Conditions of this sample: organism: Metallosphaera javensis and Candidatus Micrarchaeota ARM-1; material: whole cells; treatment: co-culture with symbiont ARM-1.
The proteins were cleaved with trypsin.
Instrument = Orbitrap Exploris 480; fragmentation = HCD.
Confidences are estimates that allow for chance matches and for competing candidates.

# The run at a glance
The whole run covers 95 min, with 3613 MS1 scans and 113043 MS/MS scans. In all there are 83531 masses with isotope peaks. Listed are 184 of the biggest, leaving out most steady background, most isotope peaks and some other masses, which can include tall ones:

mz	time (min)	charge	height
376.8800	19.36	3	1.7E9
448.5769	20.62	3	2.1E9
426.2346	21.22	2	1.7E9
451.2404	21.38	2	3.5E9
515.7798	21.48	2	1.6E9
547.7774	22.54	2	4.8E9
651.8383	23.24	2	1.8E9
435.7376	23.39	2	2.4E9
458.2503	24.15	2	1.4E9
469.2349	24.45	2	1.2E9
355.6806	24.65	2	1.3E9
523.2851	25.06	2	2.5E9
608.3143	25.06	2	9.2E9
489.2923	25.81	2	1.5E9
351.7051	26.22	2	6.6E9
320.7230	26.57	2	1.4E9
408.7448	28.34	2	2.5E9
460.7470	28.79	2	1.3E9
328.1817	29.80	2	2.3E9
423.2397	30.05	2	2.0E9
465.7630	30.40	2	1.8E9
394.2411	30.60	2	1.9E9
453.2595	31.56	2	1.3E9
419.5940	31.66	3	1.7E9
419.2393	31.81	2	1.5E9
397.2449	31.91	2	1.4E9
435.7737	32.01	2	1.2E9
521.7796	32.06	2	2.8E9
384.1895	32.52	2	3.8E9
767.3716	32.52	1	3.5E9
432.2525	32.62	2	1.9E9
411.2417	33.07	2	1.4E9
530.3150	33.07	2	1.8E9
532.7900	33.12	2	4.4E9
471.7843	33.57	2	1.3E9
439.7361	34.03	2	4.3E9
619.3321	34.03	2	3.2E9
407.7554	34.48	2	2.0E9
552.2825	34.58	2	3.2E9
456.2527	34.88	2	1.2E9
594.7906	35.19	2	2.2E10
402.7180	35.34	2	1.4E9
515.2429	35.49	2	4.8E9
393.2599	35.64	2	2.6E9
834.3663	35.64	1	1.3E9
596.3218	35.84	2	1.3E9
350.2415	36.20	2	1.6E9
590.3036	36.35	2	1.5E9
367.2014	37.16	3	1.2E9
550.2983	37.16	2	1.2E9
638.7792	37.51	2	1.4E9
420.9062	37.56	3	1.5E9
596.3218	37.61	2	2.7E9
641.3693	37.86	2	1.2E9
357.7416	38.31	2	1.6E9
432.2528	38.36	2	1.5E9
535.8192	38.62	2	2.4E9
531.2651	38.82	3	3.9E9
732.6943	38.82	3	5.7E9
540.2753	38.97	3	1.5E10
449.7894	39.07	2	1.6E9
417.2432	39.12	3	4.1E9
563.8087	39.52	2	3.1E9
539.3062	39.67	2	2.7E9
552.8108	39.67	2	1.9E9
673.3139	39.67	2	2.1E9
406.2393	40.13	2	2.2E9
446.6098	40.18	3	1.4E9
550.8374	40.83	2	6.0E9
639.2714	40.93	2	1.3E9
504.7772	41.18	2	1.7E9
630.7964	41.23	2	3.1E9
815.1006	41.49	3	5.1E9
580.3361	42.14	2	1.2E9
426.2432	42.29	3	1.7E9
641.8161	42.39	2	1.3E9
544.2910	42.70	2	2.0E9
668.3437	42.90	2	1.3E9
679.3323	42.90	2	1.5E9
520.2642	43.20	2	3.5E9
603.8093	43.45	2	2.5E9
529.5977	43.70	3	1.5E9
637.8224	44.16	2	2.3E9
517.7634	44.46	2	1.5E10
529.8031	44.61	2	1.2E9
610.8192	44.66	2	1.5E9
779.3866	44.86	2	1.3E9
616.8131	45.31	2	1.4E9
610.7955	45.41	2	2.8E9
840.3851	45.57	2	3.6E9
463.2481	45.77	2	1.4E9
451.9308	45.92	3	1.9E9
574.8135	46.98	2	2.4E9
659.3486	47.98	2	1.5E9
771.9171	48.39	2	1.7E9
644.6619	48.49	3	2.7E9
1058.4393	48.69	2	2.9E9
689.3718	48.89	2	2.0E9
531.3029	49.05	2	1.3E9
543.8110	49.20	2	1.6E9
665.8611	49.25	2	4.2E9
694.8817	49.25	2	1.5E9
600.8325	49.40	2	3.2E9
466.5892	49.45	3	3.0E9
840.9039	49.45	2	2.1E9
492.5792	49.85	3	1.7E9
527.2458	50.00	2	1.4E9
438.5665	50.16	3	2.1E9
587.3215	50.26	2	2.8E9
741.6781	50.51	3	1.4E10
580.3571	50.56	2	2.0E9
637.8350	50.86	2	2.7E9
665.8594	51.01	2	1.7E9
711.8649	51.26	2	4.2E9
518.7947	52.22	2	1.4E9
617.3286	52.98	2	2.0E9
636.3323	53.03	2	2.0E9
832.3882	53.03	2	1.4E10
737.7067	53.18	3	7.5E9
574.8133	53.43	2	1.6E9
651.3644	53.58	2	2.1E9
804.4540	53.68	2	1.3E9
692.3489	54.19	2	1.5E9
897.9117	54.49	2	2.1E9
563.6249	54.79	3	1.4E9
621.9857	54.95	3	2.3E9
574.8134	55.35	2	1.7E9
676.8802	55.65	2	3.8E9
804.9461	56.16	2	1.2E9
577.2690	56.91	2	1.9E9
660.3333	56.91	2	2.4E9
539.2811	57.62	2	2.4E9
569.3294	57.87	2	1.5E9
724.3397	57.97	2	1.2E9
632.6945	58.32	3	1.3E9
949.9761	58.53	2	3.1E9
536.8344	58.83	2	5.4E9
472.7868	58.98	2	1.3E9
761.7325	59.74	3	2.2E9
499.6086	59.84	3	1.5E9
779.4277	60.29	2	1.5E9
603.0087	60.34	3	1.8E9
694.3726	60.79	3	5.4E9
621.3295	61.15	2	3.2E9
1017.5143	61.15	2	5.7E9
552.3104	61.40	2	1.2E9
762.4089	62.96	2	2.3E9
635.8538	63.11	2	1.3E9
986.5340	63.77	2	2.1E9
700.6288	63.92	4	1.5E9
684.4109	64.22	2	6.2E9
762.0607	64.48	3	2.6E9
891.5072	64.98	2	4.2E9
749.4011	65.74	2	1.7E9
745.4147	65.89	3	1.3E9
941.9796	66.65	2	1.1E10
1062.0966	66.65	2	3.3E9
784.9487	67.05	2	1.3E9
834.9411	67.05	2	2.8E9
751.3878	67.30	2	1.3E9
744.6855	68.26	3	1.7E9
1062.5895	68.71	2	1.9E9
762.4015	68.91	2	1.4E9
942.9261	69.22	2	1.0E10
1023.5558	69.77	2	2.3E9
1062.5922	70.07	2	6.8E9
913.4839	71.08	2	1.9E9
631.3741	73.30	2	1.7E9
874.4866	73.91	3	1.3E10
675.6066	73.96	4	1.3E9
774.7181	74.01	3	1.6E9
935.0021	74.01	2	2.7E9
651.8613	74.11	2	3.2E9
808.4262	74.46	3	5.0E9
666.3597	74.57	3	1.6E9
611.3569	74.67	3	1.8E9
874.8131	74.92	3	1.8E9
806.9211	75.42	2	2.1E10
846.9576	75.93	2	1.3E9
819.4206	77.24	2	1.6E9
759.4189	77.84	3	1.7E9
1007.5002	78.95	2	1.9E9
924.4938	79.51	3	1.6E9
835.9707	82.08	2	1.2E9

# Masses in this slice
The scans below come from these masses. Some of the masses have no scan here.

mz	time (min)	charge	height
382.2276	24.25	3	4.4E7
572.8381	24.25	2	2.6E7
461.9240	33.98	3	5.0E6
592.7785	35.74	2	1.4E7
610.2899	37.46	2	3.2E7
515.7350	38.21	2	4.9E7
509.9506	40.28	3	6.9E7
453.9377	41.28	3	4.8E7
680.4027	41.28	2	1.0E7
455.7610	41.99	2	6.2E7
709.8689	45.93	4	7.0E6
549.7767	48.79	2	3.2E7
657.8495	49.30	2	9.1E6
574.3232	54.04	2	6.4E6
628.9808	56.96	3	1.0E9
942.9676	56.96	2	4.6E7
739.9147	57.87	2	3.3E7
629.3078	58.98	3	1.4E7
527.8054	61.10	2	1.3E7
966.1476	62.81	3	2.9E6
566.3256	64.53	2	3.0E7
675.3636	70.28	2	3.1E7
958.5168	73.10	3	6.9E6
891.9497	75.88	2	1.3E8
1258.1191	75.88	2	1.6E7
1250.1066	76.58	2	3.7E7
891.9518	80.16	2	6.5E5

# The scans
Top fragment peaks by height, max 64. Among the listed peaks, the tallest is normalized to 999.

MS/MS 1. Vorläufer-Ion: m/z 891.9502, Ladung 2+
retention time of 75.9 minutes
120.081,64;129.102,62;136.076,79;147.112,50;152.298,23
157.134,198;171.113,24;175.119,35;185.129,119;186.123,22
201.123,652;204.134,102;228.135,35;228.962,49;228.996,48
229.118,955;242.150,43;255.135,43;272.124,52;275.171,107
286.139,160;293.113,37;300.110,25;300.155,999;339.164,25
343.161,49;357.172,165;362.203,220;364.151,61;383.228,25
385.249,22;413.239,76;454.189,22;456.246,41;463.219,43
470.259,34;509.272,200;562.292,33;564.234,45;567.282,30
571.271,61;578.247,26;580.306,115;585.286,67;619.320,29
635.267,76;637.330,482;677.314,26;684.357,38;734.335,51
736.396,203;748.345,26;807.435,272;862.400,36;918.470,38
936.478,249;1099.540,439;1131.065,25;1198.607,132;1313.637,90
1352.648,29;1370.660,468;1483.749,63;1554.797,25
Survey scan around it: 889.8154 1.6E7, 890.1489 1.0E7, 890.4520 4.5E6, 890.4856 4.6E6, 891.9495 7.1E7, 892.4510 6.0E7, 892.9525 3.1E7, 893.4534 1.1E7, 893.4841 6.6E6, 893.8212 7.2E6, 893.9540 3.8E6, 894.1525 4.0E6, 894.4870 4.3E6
Candidate: DIAIGDVYEAVGAFSAGK
Confidence: 99%
Matched peaks:
  120.08 imm. F
  129.10 y1-H2O
  136.08 imm. Y
  147.11 y1
  157.13 int. IA-CO
  171.11 int. IG
  185.13 int. IA
  186.12 y2-H2O
  201.12 a2
  204.13 y2
  228.14 int. AVG
  229.12 b2
  242.15 int. AIG
  272.12 int. GDV
  275.17 y3
  286.14 int. IGD
  293.11 int. YE
  300.16 b3
  362.20 y4
  364.15 int. YEA
  413.24 b4
  463.22 int. VYEA
  470.26 b5
  509.27 y5
  567.28 b6-H2O
  580.31 y6
  585.29 b6
  619.32 y7-H2O
  637.33 y7
  677.31 y14-NH3++
  684.36 b7
  736.40 y8
  807.44 y9
  918.47 y10-H2O
  936.48 y10
  1099.54 y11
  1198.61 y12
  1313.64 y13
  1352.65 y14-H2O
  1370.66 y14
  1483.75 y15

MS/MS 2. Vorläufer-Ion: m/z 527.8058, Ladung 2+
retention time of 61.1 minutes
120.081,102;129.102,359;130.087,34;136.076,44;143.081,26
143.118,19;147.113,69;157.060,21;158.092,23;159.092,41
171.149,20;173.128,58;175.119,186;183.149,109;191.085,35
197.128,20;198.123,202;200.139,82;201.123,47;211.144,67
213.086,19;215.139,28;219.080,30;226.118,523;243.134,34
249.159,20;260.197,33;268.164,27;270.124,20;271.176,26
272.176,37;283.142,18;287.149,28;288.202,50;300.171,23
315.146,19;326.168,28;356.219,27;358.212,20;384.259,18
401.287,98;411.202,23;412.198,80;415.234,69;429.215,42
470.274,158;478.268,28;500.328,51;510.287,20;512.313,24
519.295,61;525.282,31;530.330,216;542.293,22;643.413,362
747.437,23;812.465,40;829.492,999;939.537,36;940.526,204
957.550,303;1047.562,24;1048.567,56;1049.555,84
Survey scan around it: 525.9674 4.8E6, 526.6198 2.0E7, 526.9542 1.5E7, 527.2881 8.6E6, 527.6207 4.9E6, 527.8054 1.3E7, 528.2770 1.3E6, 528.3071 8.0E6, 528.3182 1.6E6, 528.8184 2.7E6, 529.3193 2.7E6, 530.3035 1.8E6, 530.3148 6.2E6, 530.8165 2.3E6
Candidate: PQWIELIR
Confidence: 99%
Matched peaks:
  158.09 y1-NH3
  159.09 imm. W
  175.12 y1
  198.12 a2
  215.14 int. IE-CO
  226.12 b2
  243.13 int. IE
  271.18 y2-NH3
  272.18 int. WI-CO
  287.15 int. QW-CO
  288.20 y2
  300.17 int. WI
  315.15 int. QW
  356.22 int. IEL
  384.26 y3-NH3
  401.29 y3
  411.20 int. WIE-H2O
  412.20 b3
  429.22 int. WIE
  470.27 y7-H2O++
  519.30 parent-NH3++
  525.28 b4
  530.33 y4
  542.29 int. WIEL
  643.41 y5
  812.47 y6-NH3
  829.49 y6
  939.54 y7-H2O
  940.53 y7-NH3
  957.55 y7

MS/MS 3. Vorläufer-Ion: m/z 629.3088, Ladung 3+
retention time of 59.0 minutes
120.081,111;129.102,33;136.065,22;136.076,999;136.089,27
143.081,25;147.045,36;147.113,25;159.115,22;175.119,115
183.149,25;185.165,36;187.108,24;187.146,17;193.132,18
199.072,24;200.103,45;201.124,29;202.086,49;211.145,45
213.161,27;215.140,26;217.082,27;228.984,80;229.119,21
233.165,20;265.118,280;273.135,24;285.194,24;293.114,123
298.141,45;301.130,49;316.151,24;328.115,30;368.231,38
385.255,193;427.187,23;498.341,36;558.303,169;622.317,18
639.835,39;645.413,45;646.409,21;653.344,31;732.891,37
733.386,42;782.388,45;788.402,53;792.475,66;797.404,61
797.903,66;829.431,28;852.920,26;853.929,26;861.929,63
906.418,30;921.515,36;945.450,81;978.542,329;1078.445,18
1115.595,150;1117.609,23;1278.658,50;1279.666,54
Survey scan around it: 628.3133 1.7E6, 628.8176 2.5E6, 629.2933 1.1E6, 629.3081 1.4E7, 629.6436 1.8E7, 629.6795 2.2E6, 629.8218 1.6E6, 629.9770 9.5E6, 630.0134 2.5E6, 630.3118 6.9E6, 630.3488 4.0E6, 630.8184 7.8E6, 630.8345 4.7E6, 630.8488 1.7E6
Candidate: YEQ[Deamidated]SVYHGEFFIPLR
Confidence: 95%
Matched peaks:
  120.08 imm. F
  136.08 imm. Y
  136.09 y2-NH3++
  159.12 int. SV-CO
  175.12 y1
  183.15 int. IP-CO
  187.11 int. SV
  193.13 y3++
  199.07 int. Q[Deamidated]S-H2O
  211.15 int. IP
  217.08 int. Q[Deamidated]S
  265.12 a2
  273.14 int. YH-CO
  293.11 b2
  298.14 int. Q[Deamidated]SV-H2O
  301.13 int. YH
  316.15 int. Q[Deamidated]SV
  368.23 y3-NH3
  385.26 y3
  498.34 y4
  558.30 y9++
  639.84 y10++
  645.41 y5
  732.89 y12++
  733.39 y12++ isotope
  788.40 y13-H2O++
  792.48 y6
  797.40 y13++
  797.90 y13++ isotope
  852.92 y14-H2O++
  861.93 y14++
  921.52 y7
  978.54 y8
  1115.60 y9
  1278.66 y10
  1279.67 y10 isotope

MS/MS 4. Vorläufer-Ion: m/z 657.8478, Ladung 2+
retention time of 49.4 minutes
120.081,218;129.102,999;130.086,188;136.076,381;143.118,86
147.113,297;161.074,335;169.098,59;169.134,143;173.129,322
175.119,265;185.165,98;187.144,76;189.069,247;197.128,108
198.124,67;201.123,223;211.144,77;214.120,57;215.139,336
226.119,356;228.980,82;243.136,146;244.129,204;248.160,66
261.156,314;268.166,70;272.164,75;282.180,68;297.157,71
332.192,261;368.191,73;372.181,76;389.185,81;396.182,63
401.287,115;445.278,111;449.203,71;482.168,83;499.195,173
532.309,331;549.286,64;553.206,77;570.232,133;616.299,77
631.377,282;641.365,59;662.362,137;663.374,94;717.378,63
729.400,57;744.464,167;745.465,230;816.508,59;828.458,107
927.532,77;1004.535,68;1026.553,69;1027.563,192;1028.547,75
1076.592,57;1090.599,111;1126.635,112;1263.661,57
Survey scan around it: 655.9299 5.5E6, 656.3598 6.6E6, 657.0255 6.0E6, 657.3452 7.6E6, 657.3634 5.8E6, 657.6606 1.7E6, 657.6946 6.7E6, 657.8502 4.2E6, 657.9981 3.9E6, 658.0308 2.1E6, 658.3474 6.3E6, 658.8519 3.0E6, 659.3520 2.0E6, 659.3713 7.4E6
Candidate: not identified

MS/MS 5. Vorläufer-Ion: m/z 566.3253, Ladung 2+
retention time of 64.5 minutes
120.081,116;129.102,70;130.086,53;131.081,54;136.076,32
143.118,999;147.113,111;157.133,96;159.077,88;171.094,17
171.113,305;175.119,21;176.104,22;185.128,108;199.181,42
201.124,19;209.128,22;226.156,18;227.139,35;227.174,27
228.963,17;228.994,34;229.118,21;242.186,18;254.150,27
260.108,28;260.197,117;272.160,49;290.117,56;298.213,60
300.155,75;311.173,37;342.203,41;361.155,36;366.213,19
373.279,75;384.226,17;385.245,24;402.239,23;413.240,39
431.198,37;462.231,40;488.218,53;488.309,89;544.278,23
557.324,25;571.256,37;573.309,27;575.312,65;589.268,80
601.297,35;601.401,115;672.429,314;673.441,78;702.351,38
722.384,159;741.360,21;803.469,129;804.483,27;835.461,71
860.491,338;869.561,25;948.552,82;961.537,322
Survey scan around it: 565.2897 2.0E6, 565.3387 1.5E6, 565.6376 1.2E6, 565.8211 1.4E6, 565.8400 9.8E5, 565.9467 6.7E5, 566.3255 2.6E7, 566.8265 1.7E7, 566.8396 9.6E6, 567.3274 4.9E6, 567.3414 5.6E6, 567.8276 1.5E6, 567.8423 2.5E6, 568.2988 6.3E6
Candidate: GITGMALDILK
Confidence: 99%
Matched peaks:
  129.10 y1-H2O
  130.09 y1-NH3
  131.08 int. TG-CO
  143.12 a2
  147.11 y1
  157.13 int. AL-CO
  159.08 int. TG
  171.11 b2
  185.13 int. AL
  199.18 int. IL-CO
  201.12 int. LD-CO
  227.17 int. IL
  229.12 int. LD
  242.19 y2-H2O
  254.15 b3-H2O
  260.11 int. GMA
  260.20 y2
  272.16 b3
  290.12 int. TGM
  300.16 int. ALD
  311.17 b4-H2O
  342.20 int. LDI
  361.16 int. TGMA
  373.28 y3
  402.24 y7++
  413.24 int. ALDI
  431.20 int. MALD
  488.31 y4
  557.32 parent-H2O++
  672.43 y6
  741.36 b8-H2O
  803.47 y7
  860.49 y8
  961.54 y9

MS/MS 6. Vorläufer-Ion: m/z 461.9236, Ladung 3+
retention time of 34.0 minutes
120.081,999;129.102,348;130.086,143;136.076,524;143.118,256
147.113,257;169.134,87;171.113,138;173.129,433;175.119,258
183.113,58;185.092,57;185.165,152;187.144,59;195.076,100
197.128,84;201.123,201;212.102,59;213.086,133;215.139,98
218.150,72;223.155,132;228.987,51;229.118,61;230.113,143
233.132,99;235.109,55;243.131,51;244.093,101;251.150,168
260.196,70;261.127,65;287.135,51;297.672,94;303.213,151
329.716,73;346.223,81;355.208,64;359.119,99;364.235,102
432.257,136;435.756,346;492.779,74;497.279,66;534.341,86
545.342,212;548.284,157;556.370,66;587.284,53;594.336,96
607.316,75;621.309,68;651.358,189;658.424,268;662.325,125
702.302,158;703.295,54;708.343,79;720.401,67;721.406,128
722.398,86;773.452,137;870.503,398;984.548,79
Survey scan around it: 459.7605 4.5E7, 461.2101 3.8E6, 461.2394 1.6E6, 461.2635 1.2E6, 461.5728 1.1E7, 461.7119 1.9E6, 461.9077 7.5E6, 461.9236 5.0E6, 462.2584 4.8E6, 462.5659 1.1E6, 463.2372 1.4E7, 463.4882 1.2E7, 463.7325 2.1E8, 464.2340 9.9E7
Candidate: TQGLNPDILEKR
Confidence: 99%
Matched peaks:
  175.12 y1
  212.10 b2-H2O
  213.09 b2-NH3
  230.11 b2
  287.14 b3
  303.21 y2
  329.72 y5++
  432.26 y3
  435.76 y7++
  492.78 y8++
  545.34 y4
  658.42 y5
  773.45 y6
  870.50 y7
  984.55 y8

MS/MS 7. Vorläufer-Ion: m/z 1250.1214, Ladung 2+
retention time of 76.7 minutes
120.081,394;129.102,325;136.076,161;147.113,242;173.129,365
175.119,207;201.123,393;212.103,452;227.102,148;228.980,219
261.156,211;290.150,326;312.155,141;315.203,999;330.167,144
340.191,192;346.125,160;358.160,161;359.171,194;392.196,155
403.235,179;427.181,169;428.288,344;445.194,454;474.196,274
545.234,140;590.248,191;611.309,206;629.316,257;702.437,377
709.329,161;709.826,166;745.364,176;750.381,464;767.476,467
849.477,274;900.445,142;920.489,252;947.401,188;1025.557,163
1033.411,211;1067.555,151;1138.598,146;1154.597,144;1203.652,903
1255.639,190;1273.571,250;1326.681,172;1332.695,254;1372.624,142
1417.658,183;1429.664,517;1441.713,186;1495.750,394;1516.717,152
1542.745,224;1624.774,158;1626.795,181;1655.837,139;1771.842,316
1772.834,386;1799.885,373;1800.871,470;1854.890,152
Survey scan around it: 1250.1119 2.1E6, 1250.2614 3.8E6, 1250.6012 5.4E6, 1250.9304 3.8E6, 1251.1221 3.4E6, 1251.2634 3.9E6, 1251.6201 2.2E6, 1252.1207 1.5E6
Candidate: AAFLLENNMYEPEQFPGLIFR
Confidence: 90%
Matched peaks:
  120.08 imm. F
  136.08 imm. Y
  175.12 y1
  290.15 b3
  403.24 b4
  702.44 y6
  1203.65 y10
  1332.70 y11
  1495.75 y12
  1626.80 y13
  1854.89 y15

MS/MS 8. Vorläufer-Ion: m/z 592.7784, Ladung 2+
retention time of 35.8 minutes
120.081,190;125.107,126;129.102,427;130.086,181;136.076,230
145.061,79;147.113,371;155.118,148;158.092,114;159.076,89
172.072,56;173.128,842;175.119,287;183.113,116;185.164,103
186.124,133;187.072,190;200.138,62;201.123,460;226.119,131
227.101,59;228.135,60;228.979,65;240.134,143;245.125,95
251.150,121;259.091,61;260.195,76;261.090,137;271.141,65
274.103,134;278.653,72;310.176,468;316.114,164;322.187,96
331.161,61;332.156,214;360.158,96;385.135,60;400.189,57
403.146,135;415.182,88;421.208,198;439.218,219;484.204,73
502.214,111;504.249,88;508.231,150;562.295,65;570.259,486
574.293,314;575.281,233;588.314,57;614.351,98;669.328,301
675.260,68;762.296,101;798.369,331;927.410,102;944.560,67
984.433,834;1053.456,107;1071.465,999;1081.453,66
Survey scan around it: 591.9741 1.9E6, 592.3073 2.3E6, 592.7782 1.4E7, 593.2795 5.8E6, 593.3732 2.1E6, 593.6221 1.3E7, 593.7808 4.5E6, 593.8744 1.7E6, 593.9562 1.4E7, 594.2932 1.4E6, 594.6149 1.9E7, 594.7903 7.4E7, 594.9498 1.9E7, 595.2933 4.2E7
Candidate: LSGEEVMEYK
Confidence: 99%
Matched peaks:
  129.10 y1-H2O
  130.09 y1-NH3
  136.08 imm. Y
  145.06 int. SG
  147.11 y1
  159.08 int. GE-CO
  173.13 a2
  183.11 b2-H2O
  187.07 int. GE
  201.12 b2
  240.13 b3-H2O
  259.09 int. EE
  261.09 int. ME
  274.10 int. SGE
  310.18 y2
  316.11 int. GEE
  360.16 int. EVM
  403.15 int. SGEE
  415.18 int. GEEV
  421.21 y3-H2O
  439.22 y3
  484.20 y8-NH3++
  570.26 y4
  669.33 y5
  798.37 y6
  927.41 y7
  984.43 y8
  1053.46 y9-H2O
  1071.47 y9

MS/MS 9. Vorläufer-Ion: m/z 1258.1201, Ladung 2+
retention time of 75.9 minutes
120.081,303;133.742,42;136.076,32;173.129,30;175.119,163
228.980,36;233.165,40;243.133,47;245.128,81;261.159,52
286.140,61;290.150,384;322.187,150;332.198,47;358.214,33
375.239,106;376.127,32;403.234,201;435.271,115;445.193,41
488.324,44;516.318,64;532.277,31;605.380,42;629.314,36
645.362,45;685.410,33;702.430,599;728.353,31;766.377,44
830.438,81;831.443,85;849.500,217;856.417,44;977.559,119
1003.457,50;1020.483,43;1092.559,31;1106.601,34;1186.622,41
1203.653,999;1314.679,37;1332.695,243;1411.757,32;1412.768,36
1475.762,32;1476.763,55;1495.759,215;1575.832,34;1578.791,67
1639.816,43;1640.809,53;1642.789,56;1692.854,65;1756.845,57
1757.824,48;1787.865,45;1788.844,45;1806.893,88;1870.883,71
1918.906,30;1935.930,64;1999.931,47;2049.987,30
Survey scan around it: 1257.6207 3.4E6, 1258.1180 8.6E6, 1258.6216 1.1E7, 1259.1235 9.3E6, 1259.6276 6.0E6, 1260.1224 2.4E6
Relative to scan 7, this peptide measures about 16.00 Da heavier. Shared peaks include scan 7's b3, b4, y1, y6, y10, y11 and y12. Shifted by that mass: scan 7's y13 to 1642.79, y15 to 1870.88.
Candidate: AAFLLENNM[Oxidation]YEPEQFPGLIFR
Confidence: 99%
Matched peaks:
  120.08 imm. F
  136.08 imm. Y
  175.12 y1
  233.17 int. FL-CO
  243.13 int. LE
  245.13 int. FP
  261.16 int. FL
  290.15 b3
  322.19 y2
  332.20 int. AFL
  375.24 a4
  376.13 int. NNM[Oxidation]
  403.23 b4
  435.27 y3
  488.32 a5
  516.32 b5
  605.38 y5
  645.36 b6
  685.41 y6-NH3
  702.43 y6
  849.50 y7
  856.42 b8-NH3
  977.56 y8
  1003.46 b9-NH3
  1020.48 b9
  1106.60 y9
  1186.62 y10-NH3
  1203.65 y10
  1314.68 y11-H2O
  1332.70 y11
  1495.76 y12
  1578.79 y13-CH4SO
  1642.79 y13
  1756.85 y14
  1806.89 y15-CH4SO
  1870.88 y15
  1935.93 y16-CH4SO
  1999.93 y16

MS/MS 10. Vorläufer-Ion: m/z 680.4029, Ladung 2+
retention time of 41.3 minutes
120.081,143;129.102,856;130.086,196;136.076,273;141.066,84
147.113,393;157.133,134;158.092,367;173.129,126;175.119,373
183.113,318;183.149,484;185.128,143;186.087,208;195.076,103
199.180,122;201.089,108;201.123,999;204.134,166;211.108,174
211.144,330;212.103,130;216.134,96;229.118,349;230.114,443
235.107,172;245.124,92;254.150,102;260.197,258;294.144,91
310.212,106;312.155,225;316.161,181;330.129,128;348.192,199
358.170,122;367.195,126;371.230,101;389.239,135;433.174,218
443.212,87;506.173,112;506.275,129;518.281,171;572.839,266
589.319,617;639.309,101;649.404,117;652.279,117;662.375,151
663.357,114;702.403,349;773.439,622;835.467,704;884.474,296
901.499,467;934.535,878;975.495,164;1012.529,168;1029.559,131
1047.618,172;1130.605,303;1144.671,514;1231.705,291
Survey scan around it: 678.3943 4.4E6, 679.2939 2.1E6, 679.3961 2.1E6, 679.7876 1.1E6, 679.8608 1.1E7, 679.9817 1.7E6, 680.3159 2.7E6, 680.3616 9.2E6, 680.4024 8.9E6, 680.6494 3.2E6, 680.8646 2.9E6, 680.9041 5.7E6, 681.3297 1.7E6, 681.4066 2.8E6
Candidate: KSPIVGELVVYR
Confidence: 99%
Matched peaks:
  136.08 imm. Y
  158.09 y1-NH3
  175.12 y1
  216.13 b2
  310.21 int. PIV
  572.84 y10++
  649.40 y5
  835.47 y7
  934.54 y8
  1047.62 y9
  1144.67 y10
  1231.71 y11

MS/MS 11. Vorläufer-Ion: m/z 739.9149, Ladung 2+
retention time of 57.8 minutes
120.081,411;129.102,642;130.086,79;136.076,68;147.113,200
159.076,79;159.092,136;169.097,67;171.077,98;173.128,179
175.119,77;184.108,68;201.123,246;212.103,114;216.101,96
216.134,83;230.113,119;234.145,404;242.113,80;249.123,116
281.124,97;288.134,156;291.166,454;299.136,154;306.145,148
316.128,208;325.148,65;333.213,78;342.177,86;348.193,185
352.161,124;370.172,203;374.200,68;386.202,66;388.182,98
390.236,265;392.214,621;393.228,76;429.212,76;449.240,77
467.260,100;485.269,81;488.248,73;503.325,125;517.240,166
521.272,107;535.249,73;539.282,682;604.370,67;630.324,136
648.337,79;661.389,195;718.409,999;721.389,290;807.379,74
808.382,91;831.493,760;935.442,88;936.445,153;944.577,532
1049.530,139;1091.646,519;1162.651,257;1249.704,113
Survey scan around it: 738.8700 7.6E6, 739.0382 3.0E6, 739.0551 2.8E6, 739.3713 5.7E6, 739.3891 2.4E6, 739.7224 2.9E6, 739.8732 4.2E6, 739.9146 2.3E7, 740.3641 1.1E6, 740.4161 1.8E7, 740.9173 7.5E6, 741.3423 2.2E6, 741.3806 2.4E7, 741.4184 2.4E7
Candidate: AGTSAFLIGGTLGVSK
Confidence: 99%
Matched peaks:
  120.08 imm. F
  129.10 y1-H2O
  130.09 y1-NH3
  147.11 y1
  159.08 int. GT
  212.10 b3-H2O
  216.13 y2-H2O
  230.11 b3
  234.15 y2
  288.13 int. SAF-H2O
  299.14 b4-H2O
  306.15 int. SAF
  333.21 y3
  370.17 b5-H2O
  388.18 b5
  390.24 y4
  517.24 b6-H2O
  535.25 b6
  604.37 y6
  630.32 b7-H2O
  648.34 b7
  661.39 y7
  718.41 y8
  831.49 y9
  944.58 y10
  1091.65 y11
  1249.70 y13

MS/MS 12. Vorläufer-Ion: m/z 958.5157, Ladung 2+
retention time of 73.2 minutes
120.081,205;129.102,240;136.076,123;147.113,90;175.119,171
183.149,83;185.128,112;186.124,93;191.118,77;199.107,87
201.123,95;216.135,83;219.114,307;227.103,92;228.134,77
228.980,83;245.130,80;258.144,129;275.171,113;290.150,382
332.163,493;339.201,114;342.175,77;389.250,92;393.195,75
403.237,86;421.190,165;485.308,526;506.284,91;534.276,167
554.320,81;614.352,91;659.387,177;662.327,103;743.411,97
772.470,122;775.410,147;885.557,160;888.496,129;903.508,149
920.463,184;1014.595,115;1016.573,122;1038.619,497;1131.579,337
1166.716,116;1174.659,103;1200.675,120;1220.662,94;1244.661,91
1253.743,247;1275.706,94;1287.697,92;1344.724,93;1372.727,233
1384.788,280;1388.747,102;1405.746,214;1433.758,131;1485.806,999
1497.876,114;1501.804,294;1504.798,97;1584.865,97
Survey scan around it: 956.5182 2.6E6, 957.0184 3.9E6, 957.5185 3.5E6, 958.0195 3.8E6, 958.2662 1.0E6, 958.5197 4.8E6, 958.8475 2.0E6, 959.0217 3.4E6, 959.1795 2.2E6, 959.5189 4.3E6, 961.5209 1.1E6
Candidate: ALM[Oxidation]VPTSWEGVQLVTIR
Confidence: 98%
Matched peaks:
  175.12 y1
  185.13 b2
  332.16 b3
  389.25 y3
  743.41 y13++
  885.56 y8
  1014.60 y9
  1200.68 y10
  1287.70 y11
  1388.75 y12
  1485.81 y13
  1584.87 y14

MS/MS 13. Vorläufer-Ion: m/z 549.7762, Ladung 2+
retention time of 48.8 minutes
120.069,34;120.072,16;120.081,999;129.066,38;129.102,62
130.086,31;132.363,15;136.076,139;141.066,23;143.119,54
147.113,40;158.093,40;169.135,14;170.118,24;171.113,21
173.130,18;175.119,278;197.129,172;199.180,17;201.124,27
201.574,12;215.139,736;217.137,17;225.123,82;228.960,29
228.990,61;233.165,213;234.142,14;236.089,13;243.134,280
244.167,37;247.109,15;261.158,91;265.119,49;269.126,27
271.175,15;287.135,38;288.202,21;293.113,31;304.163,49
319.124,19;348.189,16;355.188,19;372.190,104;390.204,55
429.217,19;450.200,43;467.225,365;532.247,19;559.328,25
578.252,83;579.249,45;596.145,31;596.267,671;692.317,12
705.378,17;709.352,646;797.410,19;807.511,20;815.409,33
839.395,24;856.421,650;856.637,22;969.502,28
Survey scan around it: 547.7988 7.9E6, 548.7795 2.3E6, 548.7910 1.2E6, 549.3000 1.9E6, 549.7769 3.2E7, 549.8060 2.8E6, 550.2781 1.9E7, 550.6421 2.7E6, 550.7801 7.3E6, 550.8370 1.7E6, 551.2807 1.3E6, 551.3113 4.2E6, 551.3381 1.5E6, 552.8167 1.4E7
Candidate: ELFLEYER
Confidence: 99%
Matched peaks:
  120.08 imm. F
  136.08 imm. Y
  158.09 y1-NH3
  175.12 y1
  215.14 a2
  225.12 b2-H2O
  233.17 int. LF-CO
  243.13 b2
  261.16 int. LF
  265.12 int. EY-CO
  287.14 y2-NH3
  293.11 int. EY
  304.16 y2
  372.19 b3-H2O
  390.20 b3
  450.20 y3-NH3
  467.23 y3
  578.25 y4-H2O
  596.27 y4
  709.35 y5
  839.40 y6-NH3
  856.42 y6
  969.50 y7

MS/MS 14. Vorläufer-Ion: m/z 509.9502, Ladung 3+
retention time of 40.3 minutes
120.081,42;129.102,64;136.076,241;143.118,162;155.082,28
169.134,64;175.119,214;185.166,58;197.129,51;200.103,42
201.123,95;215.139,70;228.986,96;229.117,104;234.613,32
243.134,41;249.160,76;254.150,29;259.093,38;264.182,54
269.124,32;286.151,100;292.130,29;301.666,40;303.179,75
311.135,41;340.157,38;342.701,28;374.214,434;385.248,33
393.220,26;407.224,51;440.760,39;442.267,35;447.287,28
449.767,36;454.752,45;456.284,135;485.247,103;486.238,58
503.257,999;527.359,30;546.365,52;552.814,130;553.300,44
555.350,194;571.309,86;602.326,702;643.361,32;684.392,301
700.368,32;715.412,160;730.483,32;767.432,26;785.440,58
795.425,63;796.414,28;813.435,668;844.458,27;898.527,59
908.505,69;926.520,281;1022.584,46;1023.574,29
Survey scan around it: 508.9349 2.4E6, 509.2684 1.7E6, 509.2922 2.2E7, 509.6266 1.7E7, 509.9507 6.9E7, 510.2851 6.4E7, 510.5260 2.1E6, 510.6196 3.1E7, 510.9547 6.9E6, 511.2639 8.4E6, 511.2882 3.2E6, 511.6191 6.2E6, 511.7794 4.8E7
Candidate: not identified

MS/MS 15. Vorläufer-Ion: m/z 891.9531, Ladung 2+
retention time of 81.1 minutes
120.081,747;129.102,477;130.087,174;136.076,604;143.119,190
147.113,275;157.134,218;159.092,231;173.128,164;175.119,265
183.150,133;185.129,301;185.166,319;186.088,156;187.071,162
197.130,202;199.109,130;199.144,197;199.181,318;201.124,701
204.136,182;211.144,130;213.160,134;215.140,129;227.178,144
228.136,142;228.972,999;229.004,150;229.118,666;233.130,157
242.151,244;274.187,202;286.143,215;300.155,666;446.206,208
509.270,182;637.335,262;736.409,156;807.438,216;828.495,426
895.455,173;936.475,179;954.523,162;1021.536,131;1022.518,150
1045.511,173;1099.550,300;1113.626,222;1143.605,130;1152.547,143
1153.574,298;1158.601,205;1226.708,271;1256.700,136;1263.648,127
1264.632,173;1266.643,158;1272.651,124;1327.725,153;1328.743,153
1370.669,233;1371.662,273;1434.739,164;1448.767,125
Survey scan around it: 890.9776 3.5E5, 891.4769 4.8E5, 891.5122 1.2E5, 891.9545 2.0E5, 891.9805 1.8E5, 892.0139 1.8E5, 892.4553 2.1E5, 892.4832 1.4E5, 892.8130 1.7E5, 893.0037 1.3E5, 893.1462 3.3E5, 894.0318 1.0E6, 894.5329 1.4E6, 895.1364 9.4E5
The same precursor as scan 1, but 5 min later. Shared peaks include scan 1's y2, y5, y7, y8, y9, y10, y11 and y14.
Candidate: DIAIGDVYEAVGAFSAGK
Confidence: 99%
Matched peaks:
  120.08 imm. F
  129.10 y1-H2O
  130.09 y1-NH3
  136.08 imm. Y
  147.11 y1
  201.12 a2
  204.14 y2
  228.14 int. AVG
  229.12 b2
  242.15 int. AIG
  286.14 int. IGD
  300.16 b3
  509.27 y5
  637.34 y7
  736.41 y8
  807.44 y9
  936.48 y10
  1099.55 y11
  1370.67 y14
  1371.66 y14 isotope

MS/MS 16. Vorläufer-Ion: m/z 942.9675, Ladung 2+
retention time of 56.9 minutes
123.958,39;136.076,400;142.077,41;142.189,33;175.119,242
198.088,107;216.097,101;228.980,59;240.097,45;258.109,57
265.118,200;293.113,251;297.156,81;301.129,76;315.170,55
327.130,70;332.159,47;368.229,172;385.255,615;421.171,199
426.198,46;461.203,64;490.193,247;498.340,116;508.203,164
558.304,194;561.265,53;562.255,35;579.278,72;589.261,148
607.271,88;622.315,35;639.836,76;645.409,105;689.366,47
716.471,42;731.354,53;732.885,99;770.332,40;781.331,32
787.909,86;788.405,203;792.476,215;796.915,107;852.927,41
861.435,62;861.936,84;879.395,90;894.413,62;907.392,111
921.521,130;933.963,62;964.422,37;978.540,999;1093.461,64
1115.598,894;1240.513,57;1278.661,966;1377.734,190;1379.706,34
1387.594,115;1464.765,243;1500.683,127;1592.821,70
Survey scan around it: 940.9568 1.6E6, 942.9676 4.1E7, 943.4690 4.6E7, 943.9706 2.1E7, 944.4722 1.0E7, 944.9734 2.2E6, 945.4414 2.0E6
Against scan 3, this peptide measures about 0.98 Da lighter. Recurring here: scan 3's y6, y7, y8, y9, y9++, y10, y10++ and y12++. Shifted by that mass, divided by the ion's charge: scan 3's y13++ to 796.92, y14++ to 861.44.
Candidate: YEQSVYHGEFFIPLR
Confidence: 99%
Matched peaks:
  136.08 imm. Y
  175.12 y1
  198.09 int. QS-H2O
  216.10 int. QS
  240.10 int. EQ-H2O
  258.11 int. EQ
  265.12 a2
  293.11 b2
  301.13 int. YH
  368.23 y3-NH3
  385.26 y3
  421.17 b3
  490.19 b4-H2O
  498.34 y4
  508.20 b4
  558.30 y9++
  579.28 a5
  589.26 b5-H2O
  607.27 b5
  639.84 y10++
  645.41 y5
  689.37 y11++
  732.89 y12++
  770.33 b6
  787.91 y13-H2O++
  788.41 y13-NH3++
  792.48 y6
  796.92 y13++
  852.93 y14-NH3++
  861.44 y14++
  861.94 y14++ isotope
  879.40 a7
  907.39 b7
  921.52 y7
  933.96 parent-H2O++
  964.42 b8
  978.54 y8
  1093.46 b9
  1115.60 y9
  1278.66 y10
  1377.73 y11
  1387.59 b11
  1464.77 y12
  1500.68 b12
  1592.82 y13

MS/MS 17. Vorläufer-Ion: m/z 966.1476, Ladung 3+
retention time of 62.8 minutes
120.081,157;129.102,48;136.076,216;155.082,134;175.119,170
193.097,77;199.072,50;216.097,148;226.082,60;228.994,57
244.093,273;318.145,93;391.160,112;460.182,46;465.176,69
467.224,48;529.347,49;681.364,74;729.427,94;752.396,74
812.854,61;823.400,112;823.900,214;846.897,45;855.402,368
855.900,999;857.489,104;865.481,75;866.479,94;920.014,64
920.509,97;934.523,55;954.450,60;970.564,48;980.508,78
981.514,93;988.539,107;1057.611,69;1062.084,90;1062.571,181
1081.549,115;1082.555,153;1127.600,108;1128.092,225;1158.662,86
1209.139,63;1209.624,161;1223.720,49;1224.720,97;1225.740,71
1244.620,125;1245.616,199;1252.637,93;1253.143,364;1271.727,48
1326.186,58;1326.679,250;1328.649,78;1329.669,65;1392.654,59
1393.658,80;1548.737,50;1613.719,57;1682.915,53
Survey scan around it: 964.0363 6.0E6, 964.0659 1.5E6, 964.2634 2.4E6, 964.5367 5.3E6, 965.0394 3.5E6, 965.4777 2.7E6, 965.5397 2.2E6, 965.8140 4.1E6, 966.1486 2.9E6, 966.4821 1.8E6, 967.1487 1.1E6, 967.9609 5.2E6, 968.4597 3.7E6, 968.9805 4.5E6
Candidate: no peptide assigned

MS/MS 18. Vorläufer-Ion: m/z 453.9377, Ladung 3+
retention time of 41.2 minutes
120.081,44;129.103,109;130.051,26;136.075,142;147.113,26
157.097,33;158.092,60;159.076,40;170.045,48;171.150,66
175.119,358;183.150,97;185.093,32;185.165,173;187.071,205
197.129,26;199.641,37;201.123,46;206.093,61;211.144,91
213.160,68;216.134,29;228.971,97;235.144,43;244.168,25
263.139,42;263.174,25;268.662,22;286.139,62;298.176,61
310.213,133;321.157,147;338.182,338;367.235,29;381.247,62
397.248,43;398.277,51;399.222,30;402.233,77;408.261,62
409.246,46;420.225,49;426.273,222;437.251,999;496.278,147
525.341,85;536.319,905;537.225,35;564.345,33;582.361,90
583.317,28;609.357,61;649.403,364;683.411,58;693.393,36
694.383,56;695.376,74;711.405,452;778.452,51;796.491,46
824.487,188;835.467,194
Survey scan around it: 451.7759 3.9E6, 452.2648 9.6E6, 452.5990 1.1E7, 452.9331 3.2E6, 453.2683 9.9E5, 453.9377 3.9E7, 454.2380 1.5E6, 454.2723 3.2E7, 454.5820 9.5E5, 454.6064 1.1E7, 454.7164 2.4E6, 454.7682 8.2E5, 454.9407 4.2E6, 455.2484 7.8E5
Same neutral mass as scan 10, at another charge and at about the same time. Shared peaks include scan 10's b2, y1, y5 and y7.
Candidate: KSPIVGELVVYR
Confidence: 99%
Matched peaks:
  136.08 imm. Y
  157.10 b3++
  158.09 y1-NH3
  159.08 int. GE-CO
  175.12 y1
  183.15 int. PI-CO
  185.09 int. SP
  185.17 int. IV-CO
  187.07 int. GE
  211.14 int. PI
  213.16 int. IV
  216.13 b2
  235.14 int. VY-CO
  263.14 int. VY
  263.17 b5++
  268.66 y4++
  286.14 int. VGE
  298.18 int. SPI
  310.21 int. PIV
  321.16 y2-NH3
  338.18 y2
  367.24 int. PIVG
  398.28 a4
  399.22 int. IVGE
  408.26 b4-H2O
  409.25 b4-NH3
  420.23 y3-NH3
  426.27 b4
  437.25 y3
  496.28 int. PIVGE
  525.34 b5
  536.32 y4
  564.35 b6-H2O
  582.36 b6
  609.36 int. PIVGEL
  649.40 y5
  683.41 a7
  693.39 b7-H2O
  694.38 b7-NH3
  711.41 b7
  778.45 y6
  796.49 a8
  824.49 b8
  835.47 y7

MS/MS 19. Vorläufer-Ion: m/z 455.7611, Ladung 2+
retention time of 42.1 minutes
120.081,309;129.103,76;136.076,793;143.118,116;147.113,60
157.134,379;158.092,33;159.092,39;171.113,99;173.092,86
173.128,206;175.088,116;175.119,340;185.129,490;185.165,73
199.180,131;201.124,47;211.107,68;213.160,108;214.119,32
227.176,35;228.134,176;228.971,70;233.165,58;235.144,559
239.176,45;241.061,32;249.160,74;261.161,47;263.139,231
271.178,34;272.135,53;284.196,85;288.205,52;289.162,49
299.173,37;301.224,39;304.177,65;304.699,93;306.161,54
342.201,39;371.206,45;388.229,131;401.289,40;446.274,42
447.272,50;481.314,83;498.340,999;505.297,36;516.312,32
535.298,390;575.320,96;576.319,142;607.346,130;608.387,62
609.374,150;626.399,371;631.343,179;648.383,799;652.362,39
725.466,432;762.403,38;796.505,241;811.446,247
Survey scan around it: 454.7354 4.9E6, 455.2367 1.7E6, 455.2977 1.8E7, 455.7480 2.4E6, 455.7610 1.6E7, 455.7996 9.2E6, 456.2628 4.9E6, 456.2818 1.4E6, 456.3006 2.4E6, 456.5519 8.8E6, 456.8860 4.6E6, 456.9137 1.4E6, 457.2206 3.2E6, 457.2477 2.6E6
Candidate: VYLFVNR
Confidence: 99%
Matched peaks:
  120.08 imm. F
  136.08 imm. Y
  158.09 y1-NH3
  175.12 y1
  235.14 a2
  263.14 b2
  272.14 y2-NH3
  289.16 y2
  371.21 y3-NH3
  388.23 y3
  535.30 y4
  648.38 y5
  811.45 y6

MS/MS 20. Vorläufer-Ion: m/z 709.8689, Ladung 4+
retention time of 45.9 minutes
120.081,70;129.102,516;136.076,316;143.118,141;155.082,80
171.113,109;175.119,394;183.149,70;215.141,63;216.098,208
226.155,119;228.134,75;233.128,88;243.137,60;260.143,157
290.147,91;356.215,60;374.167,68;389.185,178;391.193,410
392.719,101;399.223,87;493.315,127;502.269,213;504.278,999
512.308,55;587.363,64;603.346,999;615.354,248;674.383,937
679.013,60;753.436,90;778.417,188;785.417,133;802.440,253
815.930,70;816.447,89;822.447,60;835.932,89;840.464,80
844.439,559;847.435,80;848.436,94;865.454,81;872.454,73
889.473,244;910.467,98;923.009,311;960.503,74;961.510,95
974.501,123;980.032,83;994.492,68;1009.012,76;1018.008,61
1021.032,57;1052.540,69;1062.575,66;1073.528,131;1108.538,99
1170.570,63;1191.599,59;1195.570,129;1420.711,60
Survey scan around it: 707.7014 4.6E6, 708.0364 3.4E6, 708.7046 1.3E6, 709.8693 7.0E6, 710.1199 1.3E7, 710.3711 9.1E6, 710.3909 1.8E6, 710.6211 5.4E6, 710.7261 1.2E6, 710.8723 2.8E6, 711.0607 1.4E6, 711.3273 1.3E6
Candidate: MKEIIYSENSPKPIGPYSQ[Deamidated]AVLVDR selected as M+1
Confidence: 75%
Other candidates: MKEIIYSENSPKPIGPYSQAVLVDR selected as M+2, probability 15%
Matched peaks, taking the likeliest candidate:
  136.08 imm. Y
  175.12 y1
  243.14 y4-NH3++
  260.14 b2
  290.15 y2
  356.22 int. EII
  389.19 b3
  493.32 int. PKPIG
  502.27 b4
  587.36 a5
  615.35 b5
  679.01 b18+++
  778.42 b6
  815.93 b14++
  835.93 b15-NH3++
  844.44 b15++
  847.44 b7-H2O
  848.44 b7-H2O isotope
  865.45 b7
  974.50 b17++
  994.49 b8
  1009.01 b18-H2O++
  1018.01 b18++
  1073.53 b19-H2O++
  1108.54 b9
  1195.57 b10
  1420.71 b12

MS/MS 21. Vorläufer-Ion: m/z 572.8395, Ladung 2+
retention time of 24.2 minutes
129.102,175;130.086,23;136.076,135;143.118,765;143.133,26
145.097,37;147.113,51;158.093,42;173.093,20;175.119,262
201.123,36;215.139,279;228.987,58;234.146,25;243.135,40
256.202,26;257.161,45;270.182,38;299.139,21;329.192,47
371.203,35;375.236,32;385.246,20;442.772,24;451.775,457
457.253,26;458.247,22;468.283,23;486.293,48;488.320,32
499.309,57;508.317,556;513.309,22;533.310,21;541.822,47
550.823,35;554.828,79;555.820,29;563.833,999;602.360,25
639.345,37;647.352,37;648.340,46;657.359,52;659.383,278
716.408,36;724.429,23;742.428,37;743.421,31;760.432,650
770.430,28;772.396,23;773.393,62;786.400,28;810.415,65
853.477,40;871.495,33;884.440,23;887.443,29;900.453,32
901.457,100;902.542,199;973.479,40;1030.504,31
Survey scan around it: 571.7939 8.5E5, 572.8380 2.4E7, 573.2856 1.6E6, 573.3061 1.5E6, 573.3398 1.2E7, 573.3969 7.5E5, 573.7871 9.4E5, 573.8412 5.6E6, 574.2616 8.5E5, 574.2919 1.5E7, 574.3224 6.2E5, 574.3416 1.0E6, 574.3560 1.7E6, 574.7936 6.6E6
Candidate: ELK[Methyl]TGNLTVR
Confidence: 90%
Matched peaks:
  158.09 y1-NH3
  175.12 y1
  201.12 int. TV
  215.14 a2
  243.14 b2
  256.20 int. LK[Methyl]
  257.16 y2-NH3
  375.24 y3
  385.25 b3
  442.77 y8-H2O++
  451.78 y8++
  468.28 b4-H2O
  486.29 b4
  488.32 y4
  499.31 y9-H2O++
  508.32 y9++
  563.83 parent-H2O++
  602.36 y5
  639.35 b6-H2O
  657.36 b6
  659.38 y6
  742.43 y7-H2O
  760.43 y7
  853.48 b8-H2O
  871.50 b8
  902.54 y8

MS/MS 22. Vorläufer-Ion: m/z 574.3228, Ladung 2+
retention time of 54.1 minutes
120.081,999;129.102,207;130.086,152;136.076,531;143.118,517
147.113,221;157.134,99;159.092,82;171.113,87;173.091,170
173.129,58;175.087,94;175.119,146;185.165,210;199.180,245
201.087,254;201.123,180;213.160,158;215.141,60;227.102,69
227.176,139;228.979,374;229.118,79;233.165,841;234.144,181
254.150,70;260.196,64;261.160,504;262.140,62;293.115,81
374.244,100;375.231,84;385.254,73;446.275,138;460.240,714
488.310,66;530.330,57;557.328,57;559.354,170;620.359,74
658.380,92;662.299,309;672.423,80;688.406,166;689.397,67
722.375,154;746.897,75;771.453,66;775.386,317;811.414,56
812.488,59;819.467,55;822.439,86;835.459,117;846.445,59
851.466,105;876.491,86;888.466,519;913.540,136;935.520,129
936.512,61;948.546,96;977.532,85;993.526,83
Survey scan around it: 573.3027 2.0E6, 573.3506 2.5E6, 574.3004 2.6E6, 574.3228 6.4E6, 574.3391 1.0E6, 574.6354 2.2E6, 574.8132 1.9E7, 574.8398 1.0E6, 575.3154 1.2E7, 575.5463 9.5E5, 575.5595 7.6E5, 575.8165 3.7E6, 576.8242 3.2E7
Relative to scan 5, this peptide measures about 16.00 Da heavier. Recurring here: that scan's b2, y1, y2, y4 and y6. Shifted by that mass: that scan's y7 to 819.47, y8 to 876.49, y9 to 977.53.
Candidate: GITGM[Oxidation]ALDILK
Confidence: 99%
Matched peaks:
  129.10 y1-H2O
  130.09 y1-NH3
  143.12 a2
  147.11 y1
  171.11 b2
  254.15 b3-H2O
  260.20 y2
  488.31 y4
  672.42 y6
  812.49 y8-CH4SO
  819.47 y7
  876.49 y8
  888.47 b9
  913.54 y9-CH4SO
  977.53 y9

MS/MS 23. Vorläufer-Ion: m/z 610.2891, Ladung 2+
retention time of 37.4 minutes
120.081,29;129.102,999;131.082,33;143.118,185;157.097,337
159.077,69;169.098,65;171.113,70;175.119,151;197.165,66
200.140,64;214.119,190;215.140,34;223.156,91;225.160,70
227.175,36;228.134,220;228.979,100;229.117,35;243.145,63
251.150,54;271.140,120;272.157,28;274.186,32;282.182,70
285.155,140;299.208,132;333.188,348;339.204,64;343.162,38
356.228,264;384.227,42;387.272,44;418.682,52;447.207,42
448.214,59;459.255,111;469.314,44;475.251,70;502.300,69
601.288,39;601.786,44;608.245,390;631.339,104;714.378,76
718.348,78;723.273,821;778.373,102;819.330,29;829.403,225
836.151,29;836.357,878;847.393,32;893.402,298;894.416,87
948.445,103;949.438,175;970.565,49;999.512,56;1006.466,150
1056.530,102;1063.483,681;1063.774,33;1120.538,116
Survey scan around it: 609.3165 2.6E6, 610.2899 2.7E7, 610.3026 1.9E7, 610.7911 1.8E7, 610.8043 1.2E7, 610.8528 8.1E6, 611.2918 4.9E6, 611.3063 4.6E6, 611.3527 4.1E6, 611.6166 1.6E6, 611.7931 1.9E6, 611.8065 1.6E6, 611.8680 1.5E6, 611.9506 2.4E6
Candidate: GVGGLLDC[Carbamidomethyl]DGTR
Confidence: 99%
Matched peaks:
  129.10 a2
  131.08 int. GT-CO
  143.12 int. GL-CO
  157.10 b2
  159.08 int. GT
  171.11 int. GL
  175.12 y1
  214.12 b3
  227.18 int. LL
  228.13 int. GGL
  229.12 int. LD
  243.15 a4
  271.14 b4
  333.19 y3
  356.23 a5
  384.23 b5
  418.68 y7++
  448.21 y4
  601.29 parent-H2O++
  601.79 parent-H2O++ isotope
  608.25 y5
  723.27 y6
  819.33 y7-NH3
  836.36 y7
  949.44 y8
  1006.47 y9
  1063.48 y10

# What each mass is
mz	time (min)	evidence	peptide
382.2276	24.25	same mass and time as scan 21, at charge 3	ELK[Methyl]TGNLTVR
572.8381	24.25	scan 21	ELK[Methyl]TGNLTVR
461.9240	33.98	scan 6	TQGLNPDILEKR
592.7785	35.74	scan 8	LSGEEVMEYK
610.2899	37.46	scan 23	GVGGLLDC[Carbamidomethyl]DGTR
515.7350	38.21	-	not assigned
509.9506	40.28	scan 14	not assigned
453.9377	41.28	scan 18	KSPIVGELVVYR
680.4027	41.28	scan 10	KSPIVGELVVYR
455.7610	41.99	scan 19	VYLFVNR
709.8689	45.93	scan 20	MKEIIYSENSPKPIGPYSQ[Deamidated]AVLVDR selected as M+1 (uncertain)
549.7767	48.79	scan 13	ELFLEYER
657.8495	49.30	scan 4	not assigned
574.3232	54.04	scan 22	GITGM[Oxidation]ALDILK
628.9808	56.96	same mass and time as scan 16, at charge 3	YEQSVYHGEFFIPLR
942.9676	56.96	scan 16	YEQSVYHGEFFIPLR
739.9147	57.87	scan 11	AGTSAFLIGGTLGVSK
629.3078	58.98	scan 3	YEQ[Deamidated]SVYHGEFFIPLR
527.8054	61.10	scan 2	PQWIELIR
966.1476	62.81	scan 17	not assigned
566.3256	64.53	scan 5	GITGMALDILK
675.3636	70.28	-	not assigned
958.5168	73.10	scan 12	ALM[Oxidation]VPTSWEGVQLVTIR
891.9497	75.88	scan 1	DIAIGDVYEAVGAFSAGK
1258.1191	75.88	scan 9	AAFLLENNM[Oxidation]YEPEQFPGLIFR
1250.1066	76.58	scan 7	AAFLLENNMYEPEQFPGLIFR
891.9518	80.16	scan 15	DIAIGDVYEAVGAFSAGK